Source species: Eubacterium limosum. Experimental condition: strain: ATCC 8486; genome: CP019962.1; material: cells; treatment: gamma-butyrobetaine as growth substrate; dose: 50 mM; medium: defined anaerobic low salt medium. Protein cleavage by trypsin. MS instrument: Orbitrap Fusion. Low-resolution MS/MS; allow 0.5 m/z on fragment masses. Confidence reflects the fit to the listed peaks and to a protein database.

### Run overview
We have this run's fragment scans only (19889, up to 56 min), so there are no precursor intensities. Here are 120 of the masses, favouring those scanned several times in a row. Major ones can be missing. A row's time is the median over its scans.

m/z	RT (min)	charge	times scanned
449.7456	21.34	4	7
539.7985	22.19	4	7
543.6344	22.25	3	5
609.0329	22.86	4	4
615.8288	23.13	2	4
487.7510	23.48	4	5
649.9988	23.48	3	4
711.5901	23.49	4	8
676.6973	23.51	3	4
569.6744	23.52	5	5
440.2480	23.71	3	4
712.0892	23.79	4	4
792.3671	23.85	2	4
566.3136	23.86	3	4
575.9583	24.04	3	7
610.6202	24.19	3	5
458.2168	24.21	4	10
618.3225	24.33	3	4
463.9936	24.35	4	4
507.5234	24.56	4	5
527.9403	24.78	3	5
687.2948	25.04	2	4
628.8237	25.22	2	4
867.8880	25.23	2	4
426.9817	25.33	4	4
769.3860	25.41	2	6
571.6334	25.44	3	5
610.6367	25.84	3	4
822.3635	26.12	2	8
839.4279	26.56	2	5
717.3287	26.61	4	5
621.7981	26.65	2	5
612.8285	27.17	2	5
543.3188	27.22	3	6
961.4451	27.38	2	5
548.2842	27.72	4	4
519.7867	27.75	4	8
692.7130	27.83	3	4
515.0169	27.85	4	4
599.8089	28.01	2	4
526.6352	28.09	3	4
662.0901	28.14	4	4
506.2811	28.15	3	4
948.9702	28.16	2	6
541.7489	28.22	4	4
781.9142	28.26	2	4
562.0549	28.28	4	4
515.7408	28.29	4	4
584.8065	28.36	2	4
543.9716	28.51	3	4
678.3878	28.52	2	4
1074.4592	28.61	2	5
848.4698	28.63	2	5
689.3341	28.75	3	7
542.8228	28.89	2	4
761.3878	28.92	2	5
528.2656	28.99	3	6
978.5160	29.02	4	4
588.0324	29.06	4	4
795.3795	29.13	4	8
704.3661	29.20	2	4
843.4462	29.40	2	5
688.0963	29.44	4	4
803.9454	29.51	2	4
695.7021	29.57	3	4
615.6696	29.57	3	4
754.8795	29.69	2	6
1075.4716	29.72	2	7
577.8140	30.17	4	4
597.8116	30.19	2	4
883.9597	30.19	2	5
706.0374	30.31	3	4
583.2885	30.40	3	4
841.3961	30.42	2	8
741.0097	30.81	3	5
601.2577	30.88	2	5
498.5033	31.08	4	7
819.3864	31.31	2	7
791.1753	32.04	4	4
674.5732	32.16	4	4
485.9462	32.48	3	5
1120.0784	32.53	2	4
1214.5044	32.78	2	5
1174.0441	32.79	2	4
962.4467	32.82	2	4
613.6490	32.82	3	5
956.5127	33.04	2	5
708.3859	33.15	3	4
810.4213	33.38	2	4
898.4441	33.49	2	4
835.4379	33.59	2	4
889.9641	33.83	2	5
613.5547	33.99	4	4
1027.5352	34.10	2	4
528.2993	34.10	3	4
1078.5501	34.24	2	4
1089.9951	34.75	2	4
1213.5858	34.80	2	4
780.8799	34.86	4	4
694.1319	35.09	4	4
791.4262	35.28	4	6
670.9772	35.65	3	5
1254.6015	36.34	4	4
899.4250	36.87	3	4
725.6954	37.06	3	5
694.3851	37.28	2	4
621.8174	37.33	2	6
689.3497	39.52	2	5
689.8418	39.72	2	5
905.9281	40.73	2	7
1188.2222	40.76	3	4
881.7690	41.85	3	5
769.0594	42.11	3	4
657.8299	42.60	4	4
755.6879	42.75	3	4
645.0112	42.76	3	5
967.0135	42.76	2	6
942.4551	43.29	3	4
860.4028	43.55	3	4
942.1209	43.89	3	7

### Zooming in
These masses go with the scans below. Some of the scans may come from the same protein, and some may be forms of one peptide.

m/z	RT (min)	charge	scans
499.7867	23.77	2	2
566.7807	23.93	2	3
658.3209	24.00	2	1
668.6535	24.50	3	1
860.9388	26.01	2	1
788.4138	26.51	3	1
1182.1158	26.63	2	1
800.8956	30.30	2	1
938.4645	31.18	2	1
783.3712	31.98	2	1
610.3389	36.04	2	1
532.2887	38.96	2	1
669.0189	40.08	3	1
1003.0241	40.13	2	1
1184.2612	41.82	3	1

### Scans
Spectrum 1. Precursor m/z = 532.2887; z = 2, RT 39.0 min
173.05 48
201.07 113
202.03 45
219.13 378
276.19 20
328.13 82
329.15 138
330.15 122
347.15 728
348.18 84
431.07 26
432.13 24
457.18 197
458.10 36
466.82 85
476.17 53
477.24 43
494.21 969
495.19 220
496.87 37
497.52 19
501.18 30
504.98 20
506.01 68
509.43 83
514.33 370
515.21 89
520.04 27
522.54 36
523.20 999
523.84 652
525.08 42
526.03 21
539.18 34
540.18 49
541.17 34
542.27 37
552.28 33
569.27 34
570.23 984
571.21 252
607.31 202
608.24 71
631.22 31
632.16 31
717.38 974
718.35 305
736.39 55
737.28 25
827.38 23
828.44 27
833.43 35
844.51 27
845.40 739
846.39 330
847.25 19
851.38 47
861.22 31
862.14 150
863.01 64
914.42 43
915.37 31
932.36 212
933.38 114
Interpreted peaks:
219.13	y2
347.15	y3
494.21	y4
607.31	y5
736.39	y6
851.38	y7
328.13	b3
457.18	b4
570.23	b5
717.38	b6
845.40	b7
932.36	b8
201.07	y2-18
329.15	y3-18
476.17	y4-18
833.43	y7-18
552.28	b5-18
827.38	b7-18
828.44	b7-17
914.42	b8-18
542.27	a5
523.20	precursor-18^2
458.10	b4 M+1
495.19	y4 M+1
571.21	b5 M+1
608.24	y5 M+1
718.35	b6 M+1
737.28	y6 M+1
846.39	b7 M+1
933.38	b8 M+1
First choice: VLDELFQSI
Match confidence: confident
Also possible: none
Protein: Uncharacterized protein (B2M23_18760, A0AAC9W476)

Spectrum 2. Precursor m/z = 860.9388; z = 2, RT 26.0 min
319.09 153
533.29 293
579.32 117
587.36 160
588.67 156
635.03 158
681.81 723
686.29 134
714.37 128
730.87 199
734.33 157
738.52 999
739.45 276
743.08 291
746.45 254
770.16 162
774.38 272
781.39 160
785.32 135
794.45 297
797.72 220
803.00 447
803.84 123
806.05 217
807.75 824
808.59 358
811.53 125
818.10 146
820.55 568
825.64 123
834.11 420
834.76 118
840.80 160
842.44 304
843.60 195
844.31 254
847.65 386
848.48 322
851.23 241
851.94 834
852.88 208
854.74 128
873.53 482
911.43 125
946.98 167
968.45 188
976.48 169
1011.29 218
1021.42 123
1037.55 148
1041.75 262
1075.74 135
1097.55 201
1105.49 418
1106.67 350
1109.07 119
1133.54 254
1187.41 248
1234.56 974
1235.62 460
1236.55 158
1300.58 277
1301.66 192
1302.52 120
Interpreted peaks:
319.09	y3
533.29	y5
746.45	y7
847.65	y8
976.48	y9
1105.49	y10
1234.56	y11
681.81	y12^2
738.52	y13^2
803.00	y14^2
1187.41	b10
1300.58	b11
587.36	a5
1106.67	y10 M+1
1235.62	y11 M+1
1301.66	b11 M+1
First choice: DELKEEETNVITTAK selected as M+1
Match confidence: confident
Also possible: none
Protein: Uncharacterized protein (B2M23_18760, A0AAC9W476)

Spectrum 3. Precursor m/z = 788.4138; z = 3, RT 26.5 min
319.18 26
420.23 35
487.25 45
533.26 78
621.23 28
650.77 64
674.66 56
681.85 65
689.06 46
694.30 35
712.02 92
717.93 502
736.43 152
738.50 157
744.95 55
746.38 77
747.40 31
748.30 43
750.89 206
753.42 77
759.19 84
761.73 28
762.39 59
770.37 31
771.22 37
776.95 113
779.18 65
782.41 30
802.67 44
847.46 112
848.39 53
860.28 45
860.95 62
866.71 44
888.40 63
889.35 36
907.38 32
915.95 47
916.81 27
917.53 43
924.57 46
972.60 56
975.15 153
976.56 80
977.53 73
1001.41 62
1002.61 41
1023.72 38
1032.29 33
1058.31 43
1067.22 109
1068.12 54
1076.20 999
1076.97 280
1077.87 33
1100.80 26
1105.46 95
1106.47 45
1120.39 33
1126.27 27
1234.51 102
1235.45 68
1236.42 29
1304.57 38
Interpreted peaks:
319.18	y3
420.23	y4
533.26	y5
746.38	y7
847.46	y8
976.56	y9
1105.46	y10
1234.51	y11
681.85	y12^2
738.50	y13^2
924.57	y16^2
975.15	y17^2
1076.20	y19^2
717.93	y19^3
750.89	y20^3
888.40	b8
1001.41	b9
694.30	b12^2
972.60	b17^2
1067.22	y19-18^2
712.02	y19-18^3 or y19-17^3
759.19	b7 or b13^2
747.40	y7 M+1
848.39	y8 M+1
889.35	b8 M+1
1106.47	y10 M+1
1235.45	y11 M+1
First choice: IVSDTKDELKEEETNVITTAK
Match confidence: confident
Also possible: none
Protein: Uncharacterized protein (B2M23_18760, A0AAC9W476)

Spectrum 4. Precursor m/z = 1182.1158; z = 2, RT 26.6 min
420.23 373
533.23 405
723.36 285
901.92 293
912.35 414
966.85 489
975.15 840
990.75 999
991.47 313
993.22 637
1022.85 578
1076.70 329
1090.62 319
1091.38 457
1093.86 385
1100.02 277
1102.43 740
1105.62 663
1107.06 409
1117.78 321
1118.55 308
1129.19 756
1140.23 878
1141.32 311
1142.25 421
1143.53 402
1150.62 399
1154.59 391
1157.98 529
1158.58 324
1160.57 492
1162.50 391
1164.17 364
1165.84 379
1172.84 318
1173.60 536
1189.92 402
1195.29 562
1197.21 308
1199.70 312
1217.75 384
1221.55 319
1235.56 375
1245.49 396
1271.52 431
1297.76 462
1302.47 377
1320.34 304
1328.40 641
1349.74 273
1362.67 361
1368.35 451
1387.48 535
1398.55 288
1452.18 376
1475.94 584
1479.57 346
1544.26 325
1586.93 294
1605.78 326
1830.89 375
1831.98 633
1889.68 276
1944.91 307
Same neutral mass as scan 3, at another charge and at about the same time. The peaks in common include scan 3's y4, y5, y10 and y17^2.
Interpreted peaks:
420.23	y4
533.23	y5
1105.62	y10
1362.67	y12
1475.94	y13
975.15	y17^2
1387.48	b12
1830.89	b16
1586.93	y14-18
1100.02	b20-18^2
1172.84	precursor-18^2
First choice: IVSDTKDELKEEETNVITTAK
Match confidence: probable
Also possible: none
Protein: Uncharacterized protein (B2M23_18760, A0AAC9W476)

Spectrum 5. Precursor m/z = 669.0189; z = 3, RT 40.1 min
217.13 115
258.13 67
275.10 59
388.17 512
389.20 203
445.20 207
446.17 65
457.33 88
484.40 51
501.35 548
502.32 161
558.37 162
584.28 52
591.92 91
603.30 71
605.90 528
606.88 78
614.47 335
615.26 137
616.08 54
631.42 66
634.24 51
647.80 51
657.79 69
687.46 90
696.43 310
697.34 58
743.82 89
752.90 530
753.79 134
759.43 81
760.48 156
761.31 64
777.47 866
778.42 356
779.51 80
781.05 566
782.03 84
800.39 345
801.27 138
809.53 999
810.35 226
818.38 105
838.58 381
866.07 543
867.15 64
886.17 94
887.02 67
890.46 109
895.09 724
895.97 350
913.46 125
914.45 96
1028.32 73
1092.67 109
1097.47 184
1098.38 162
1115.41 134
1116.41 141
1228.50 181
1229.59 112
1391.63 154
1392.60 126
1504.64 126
Interpreted peaks:
275.10	y2
388.17	y3
501.35	y4
614.47	y5
777.47	y6
890.46	y7
1092.67	y9
603.30	y10^2
781.05	y13^2
838.58	y14^2
895.09	y15^2
217.13	b2
445.20	b4
913.46	b8
457.33	b8^2
1028.32	b9
1115.41	b10
558.37	b10^2
1228.50	b11
1391.63	b12
696.43	b12^2
1504.64	b13
752.90	b13^2
809.53	b14^2
866.07	b15^2
258.13	y2-17
484.40	y4-17
759.43	y6-18
760.48	y6-17
886.17	y15-18^2
1097.47	b10-18
605.90	b11-18^2
687.46	b12-18^2
743.82	b13-18^2
800.39	b7 or b14-18^2
446.17	b4 M+1
502.32	y4 M+1
761.31	y6-17 M+1
778.42	y6 M+1
1098.38	b10-18 M+1
1229.59	b11 M+1
1392.60	b12 M+1
First choice: TDLDPEEIDSIYLLLQK
Match confidence: confident
Also possible: none
Protein: RNA polymerase sigma factor SigA (sigA, A0A6N3GWE8)

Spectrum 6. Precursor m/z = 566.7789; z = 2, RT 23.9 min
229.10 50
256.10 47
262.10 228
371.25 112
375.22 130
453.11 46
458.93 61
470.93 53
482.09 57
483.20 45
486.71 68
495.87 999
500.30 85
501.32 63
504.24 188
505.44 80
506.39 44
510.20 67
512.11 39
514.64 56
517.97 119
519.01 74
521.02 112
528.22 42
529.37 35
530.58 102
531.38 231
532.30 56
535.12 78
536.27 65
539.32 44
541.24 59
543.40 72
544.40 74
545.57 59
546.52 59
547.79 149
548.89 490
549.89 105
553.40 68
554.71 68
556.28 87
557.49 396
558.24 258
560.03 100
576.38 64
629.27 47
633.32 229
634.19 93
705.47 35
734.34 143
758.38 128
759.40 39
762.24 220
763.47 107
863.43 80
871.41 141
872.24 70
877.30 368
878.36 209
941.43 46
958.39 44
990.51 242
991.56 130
Interpreted peaks:
262.10	y2
375.22	y3
504.24	y4
633.32	y5
762.24	y6
877.30	y7
990.51	y8
495.87	y8^2
531.38	y9^2
256.10	b3
371.25	b4
500.30	b5
629.27	b6
758.38	b7
871.41	b8
958.39	b9
557.49	precursor-18^2
505.44	y4 M+1
634.19	y5 M+1
759.40	b7 M+1
872.24	b8 M+1
878.36	y7 M+1
991.56	y8 M+1
First choice: AALDEEEISR
Match confidence: confident
Also possible: none
Protein: Magnesium transporter (B2M23_12570, A0AAC9W3Q9)

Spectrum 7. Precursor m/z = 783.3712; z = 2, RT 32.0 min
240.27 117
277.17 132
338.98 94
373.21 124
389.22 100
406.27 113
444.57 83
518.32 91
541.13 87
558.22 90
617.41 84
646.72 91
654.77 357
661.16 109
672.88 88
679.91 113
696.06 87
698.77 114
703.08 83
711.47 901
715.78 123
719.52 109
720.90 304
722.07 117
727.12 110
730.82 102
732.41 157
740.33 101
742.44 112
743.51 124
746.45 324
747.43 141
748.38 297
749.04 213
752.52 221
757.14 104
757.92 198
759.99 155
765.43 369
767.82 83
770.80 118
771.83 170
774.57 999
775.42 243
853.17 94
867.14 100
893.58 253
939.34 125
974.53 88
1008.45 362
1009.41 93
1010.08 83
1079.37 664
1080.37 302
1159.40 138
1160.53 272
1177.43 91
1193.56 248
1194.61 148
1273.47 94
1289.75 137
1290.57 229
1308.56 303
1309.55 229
Interpreted peaks:
389.22	y3
617.41	y5
746.45	y6
893.58	y7
1008.45	y8
1079.37	y9
1193.56	y10
1308.56	y11
654.77	y11^2
711.47	y12^2
373.21	b4
558.22	b6
1177.43	b11
1290.57	b12
541.13	b6-17
1159.40	b11-18
1160.53	b11-17
1273.47	b12-17
774.57	precursor-18^2
747.43	y6 M+1
1009.41	y8 M+1
1080.37	y9 M+1
1194.61	y10 M+1
1309.55	y11 M+1
First choice: GSLN[Deamidated]NADFEEVLEK
Match confidence: probable
Also possible: GSLNN[Deamidated]ADFEEVLEK, unlikely
Same sequence; the site is what is uncertain.
Protein: RNA polymerase sigma factor SigA (sigA, A0A6N3GWE8)

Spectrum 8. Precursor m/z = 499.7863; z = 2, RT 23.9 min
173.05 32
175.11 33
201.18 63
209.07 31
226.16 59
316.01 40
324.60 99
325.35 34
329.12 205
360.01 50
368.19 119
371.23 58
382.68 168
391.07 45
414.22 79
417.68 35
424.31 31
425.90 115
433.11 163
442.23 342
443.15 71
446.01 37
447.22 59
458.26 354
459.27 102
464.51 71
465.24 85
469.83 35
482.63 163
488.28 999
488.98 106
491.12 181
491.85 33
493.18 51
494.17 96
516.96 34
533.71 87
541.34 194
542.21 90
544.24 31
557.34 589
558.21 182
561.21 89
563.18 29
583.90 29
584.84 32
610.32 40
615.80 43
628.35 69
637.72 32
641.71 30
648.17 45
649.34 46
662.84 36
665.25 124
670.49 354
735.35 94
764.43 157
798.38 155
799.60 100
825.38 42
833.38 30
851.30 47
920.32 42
Interpreted peaks:
175.11	y1
371.23	y3
458.26	y4
557.34	y5
670.49	y6
798.38	y8
201.18	b2
329.12	b4
442.23	b5
541.34	b6
628.35	b7
424.31	b5-18
610.32	b7-18
173.05	a2
414.22	a5
491.12	precursor-18^2
443.15	b5 M+1
459.27	y4 M+1
542.21	b6 M+1
558.21	y5 M+1
First choice: AEGAIVSPVR
Match confidence: confident
Also possible: none
Protein: Transcriptional regulator (B2M23_17140, A0AAC9W4H9)

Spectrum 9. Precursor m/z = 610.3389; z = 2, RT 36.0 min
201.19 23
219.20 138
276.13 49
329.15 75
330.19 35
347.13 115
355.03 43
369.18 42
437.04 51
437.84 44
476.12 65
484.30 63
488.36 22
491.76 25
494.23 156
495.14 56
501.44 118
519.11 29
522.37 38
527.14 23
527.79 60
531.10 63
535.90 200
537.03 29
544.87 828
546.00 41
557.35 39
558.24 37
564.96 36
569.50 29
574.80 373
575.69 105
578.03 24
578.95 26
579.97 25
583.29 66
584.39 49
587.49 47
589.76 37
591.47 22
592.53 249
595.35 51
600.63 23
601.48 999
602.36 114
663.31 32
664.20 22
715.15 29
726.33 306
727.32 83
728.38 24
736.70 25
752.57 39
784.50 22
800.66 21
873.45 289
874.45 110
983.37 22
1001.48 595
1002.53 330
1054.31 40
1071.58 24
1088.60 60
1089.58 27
Relative to scan 1, this peptide measures about 156.10 Da heavier. Recurring here: scan 1's y2, y3 and y4. Moved by the same mass: scan 1's b3 to 484.30 (b4 here), b5 to 726.33 (b6 here), b6 to 873.45 (b7 here), b7 to 1001.48 (b8 here), b8 to 1088.60 (b9 here).
Interpreted peaks:
219.20	y2
347.13	y3
494.23	y4
369.18	b3
484.30	b4
726.33	b6
873.45	b7
1001.48	b8
501.44	b8^2
1088.60	b9
544.87	b9^2
201.19	y2-18
329.15	y3-18
595.35	b5-18
1071.58	b9-17
535.90	b9-18^2
601.48	precursor-18^2
495.14	y4 M+1
727.32	b6 M+1
874.45	b7 M+1
1002.53	b8 M+1
1089.58	b9 M+1
First choice: RVLDELFQSI
Match confidence: confident
Also possible: none
Protein: Uncharacterized protein (B2M23_18760, A0AAC9W476)

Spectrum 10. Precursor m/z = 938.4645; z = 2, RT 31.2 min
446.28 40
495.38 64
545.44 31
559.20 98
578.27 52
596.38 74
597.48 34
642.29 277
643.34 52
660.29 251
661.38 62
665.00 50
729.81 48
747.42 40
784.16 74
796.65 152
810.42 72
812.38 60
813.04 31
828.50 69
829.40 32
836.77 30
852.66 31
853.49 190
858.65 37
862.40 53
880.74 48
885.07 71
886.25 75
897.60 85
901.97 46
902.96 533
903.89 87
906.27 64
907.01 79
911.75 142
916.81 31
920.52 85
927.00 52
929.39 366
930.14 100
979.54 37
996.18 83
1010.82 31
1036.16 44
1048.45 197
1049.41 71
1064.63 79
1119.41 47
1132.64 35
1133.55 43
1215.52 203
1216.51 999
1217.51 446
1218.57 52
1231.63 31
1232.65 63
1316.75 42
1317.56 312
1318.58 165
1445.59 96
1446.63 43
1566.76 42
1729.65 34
Interpreted peaks: nothing assigned
First choice: unidentified

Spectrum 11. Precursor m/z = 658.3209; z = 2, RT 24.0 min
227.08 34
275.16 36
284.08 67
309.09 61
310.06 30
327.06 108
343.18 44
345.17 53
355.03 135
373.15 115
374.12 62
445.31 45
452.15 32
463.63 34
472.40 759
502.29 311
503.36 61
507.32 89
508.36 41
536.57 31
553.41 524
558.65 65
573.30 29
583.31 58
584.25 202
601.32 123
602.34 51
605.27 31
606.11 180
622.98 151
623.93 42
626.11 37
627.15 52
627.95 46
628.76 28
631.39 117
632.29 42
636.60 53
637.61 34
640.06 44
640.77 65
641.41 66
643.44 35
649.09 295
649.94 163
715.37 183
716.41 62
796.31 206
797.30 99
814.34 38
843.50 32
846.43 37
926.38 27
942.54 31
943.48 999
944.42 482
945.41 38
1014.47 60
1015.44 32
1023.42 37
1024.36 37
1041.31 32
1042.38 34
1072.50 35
Interpreted peaks:
275.16	y2
445.31	y4
502.29	y5
601.32	y6
715.37	y7
846.43	y8
943.48	y9
472.40	y9^2
1014.47	y10
373.15	b4
814.34	b8
227.08	b2-18
284.08	b3-18
355.03	b4-18
452.15	b5-18
796.31	b8-18
1023.42	b11-18
345.17	a4
584.25	b6-17 or y6-17
649.09	precursor-18^2
503.36	y5 M+1
602.34	y6 M+1
716.41	y7 M+1
944.42	y9 M+1
1015.44	y10 M+1
First choice: EN[Deamidated]GAPMNVGAVQK
Match confidence: probable
Also possible: none
Protein: Transcriptional regulator (B2M23_17140, A0AAC9W4H9)

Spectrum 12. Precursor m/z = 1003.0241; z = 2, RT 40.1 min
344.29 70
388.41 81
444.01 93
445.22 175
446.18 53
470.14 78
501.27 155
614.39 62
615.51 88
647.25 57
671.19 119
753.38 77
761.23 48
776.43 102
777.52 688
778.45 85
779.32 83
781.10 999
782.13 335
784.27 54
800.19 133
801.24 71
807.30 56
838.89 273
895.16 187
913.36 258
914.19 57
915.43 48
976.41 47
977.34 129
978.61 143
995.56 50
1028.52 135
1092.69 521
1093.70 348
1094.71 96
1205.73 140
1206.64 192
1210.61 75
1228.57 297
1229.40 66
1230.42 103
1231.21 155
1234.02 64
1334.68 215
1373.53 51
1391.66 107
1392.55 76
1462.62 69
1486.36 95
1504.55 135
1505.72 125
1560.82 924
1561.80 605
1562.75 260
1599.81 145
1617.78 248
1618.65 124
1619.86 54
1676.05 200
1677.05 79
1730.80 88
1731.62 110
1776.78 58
Same neutral mass as scan 5, in a different charge state and at about the same time. Shared peaks include that scan's y3, y4, y5, y6, y9, y13^2, y14^2 and y15^2.
Interpreted peaks:
388.41	y3
501.27	y4
614.39	y5
777.52	y6
1092.69	y9
1205.73	y10
1334.68	y11
1560.82	y13
781.10	y13^2
1676.05	y14
838.89	y14^2
895.16	y15^2
445.22	b4
671.19	b6
800.19	b7
913.36	b8
1028.52	b9
1228.57	b11
1391.66	b12
1504.55	b13
1617.78	b14
1730.80	b15
1210.61	b11-18
1373.53	b12-18
1599.81	b14-18
446.18	b4 M+1
778.45	y6 M+1
801.24	b7 M+1
914.19	b8 M+1
1093.70	y9 M+1
1229.40	b11 M+1
1392.55	b12 M+1
1505.72	b13 M+1
1561.80	y13 M+1
1618.65	b14 M+1
1677.05	y14 M+1
1731.62	b15 M+1
First choice: TDLDPEEIDSIYLLLQK
Match confidence: confident
Also possible: none
Protein: RNA polymerase sigma factor SigA (sigA, A0A6N3GWE8)

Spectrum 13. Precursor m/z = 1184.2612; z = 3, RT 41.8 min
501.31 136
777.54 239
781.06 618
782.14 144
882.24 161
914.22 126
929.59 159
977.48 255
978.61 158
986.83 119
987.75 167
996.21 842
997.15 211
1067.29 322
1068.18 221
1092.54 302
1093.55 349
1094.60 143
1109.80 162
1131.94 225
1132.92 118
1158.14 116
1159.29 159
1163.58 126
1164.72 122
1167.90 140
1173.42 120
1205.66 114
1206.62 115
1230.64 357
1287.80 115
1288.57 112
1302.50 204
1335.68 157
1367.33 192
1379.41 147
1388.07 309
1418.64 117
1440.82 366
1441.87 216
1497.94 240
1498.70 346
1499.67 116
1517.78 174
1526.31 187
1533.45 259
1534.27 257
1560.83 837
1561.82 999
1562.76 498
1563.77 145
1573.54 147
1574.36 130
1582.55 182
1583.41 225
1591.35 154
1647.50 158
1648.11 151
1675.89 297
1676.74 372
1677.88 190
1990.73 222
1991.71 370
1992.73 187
Against scan 5, the neutral mass is about 1545.73 Da heavier. The peaks in common include that scan's y4, y6, y9 and y13^2. Moved by the same mass, divided by the ion's charge: scan 5's b4 to 1990.73 (b18 here), b14^2 to 1582.55 (b28^2 here).
Interpreted peaks:
501.31	y4
777.54	y6
977.48	y8
1092.54	y9
1205.66	y10
1560.83	y13
781.06	y13^2
1675.89	y14
1067.29	y18^2
1131.94	y19^2
1302.50	y22^2
1497.94	y25^2
1533.45	y26^2
1647.50	y28^2
1418.64	b13
882.24	b16^2
1990.73	b18
996.21	b18^2
1173.42	b21^2
1287.80	b23^2
1388.07	b25^2
1582.55	b28^2
929.59	b17-18^2
978.61	y8 M+1
1561.82	y13 M+1
1676.74	y14 M+1
First choice: GSLNNADFEEVLEKTDLDPEEIDSIYLLLQK
Match confidence: confident
Also possible: none
Protein: RNA polymerase sigma factor SigA (sigA, A0A6N3GWE8)

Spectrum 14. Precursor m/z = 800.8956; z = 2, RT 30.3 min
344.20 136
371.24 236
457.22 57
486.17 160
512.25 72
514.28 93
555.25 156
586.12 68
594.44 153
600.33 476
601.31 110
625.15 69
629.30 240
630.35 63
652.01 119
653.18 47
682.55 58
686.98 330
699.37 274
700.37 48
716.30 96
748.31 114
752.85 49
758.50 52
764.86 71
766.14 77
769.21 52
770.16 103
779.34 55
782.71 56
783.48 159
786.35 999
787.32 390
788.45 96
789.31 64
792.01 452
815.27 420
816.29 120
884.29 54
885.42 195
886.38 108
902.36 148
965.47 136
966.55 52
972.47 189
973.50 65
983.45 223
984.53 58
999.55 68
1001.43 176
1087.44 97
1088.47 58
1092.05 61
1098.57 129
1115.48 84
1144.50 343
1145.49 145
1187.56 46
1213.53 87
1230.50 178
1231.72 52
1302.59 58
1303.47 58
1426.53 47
Interpreted peaks:
371.24	y3
600.33	y5
699.37	y6
786.35	y7
885.42	y8
972.47	y9
1087.44	y10
1144.50	y11
686.98	y13^2
344.20	b3
457.22	b4
514.28	b5
716.30	b7
815.27	b8
902.36	b9
1001.43	b10
1115.48	b11
1230.50	b12
1426.53	b14
884.29	b9-18
983.45	b10-18
1213.53	b12-17
486.17	y4 or a5
629.30	b6 or y12^2
792.01	precursor-18^2
601.31	y5 M+1
700.37	y6 M+1
787.32	y7 M+1
816.29	b8 M+1
886.38	y8 M+1
984.53	b10-18 M+1
1088.47	y10 M+1
1145.49	y11 M+1
First choice: DIDLGDSVSVNDPVR
Match confidence: confident
Also possible: none
Protein: RNA polymerase sigma factor SigA (sigA, A0A6N3GWE8)

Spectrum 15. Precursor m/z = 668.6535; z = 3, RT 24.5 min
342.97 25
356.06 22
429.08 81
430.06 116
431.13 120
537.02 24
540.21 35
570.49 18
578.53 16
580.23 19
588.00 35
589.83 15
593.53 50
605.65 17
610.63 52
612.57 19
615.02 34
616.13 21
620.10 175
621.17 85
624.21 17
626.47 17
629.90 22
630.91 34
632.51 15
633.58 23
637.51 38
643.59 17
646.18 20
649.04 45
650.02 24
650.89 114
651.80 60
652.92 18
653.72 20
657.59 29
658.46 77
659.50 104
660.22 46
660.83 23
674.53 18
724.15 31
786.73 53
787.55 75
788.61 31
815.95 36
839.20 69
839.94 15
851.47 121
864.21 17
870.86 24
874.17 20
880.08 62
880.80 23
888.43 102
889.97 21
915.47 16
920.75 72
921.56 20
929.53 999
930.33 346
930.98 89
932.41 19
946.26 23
Interpreted peaks:
659.50	y12^2
888.43	y16^2
429.08	b4
658.46	b12^2
851.47	b15^2
929.53	b17^2
620.10	b17^3
First choice: LDVTEEADKADKEQEGVQ
Match confidence: confident
Also possible: none
Protein: AzlC family ABC transporter permease (B2M23_16635, A0AAC9QWL6)

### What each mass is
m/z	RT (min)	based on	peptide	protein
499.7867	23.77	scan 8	AEGAIVSPVR	Transcriptional regulator (A0AAC9W4H9)
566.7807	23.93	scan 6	AALDEEEISR	Magnesium transporter (A0AAC9W3Q9)
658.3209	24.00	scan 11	EN[Deamidated]GAPMNVGAVQK	Transcriptional regulator (A0AAC9W4H9)
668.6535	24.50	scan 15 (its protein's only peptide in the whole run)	LDVTEEADKADKEQEGVQ	AzlC family ABC transporter permease (A0AAC9QWL6) (rests on one peptide)
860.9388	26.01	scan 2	DELKEEETNVITTAK selected as M+1	Uncharacterized protein (A0AAC9W476)
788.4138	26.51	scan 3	IVSDTKDELKEEETNVITTAK	Uncharacterized protein (A0AAC9W476)
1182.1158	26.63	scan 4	IVSDTKDELKEEETNVITTAK	Uncharacterized protein (A0AAC9W476)
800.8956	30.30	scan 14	DIDLGDSVSVNDPVR	sigA
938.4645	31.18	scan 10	unknown	-
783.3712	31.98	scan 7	GSLN[Deamidated]NADFEEVLEK (site uncertain)	sigA
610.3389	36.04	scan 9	RVLDELFQSI	Uncharacterized protein (A0AAC9W476)
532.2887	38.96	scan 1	VLDELFQSI	Uncharacterized protein (A0AAC9W476)
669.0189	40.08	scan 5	TDLDPEEIDSIYLLLQK	sigA
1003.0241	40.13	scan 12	TDLDPEEIDSIYLLLQK	sigA
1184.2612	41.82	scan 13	GSLNNADFEEVLEKTDLDPEEIDSIYLLLQK	sigA

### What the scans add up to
- Scans 1, 2, 3, 4 and 9: 4 peptides of Uncharacterized protein (B2M23_18760, A0AAC9W476). These scans cover residues 30-50 and 96-105 of its 105 residues.
- Scans 5, 7, 12, 13 and 14: 4 peptides of RNA polymerase sigma factor SigA (sigA, A0A6N3GWE8). These scans cover residues 43-73 and 113-127 of its 395 residues.
- Scans 8 and 11: 2 peptides of Transcriptional regulator (B2M23_17140, A0AAC9W4H9). These scans cover residues 16-28 and 46-55 of its 63 residues.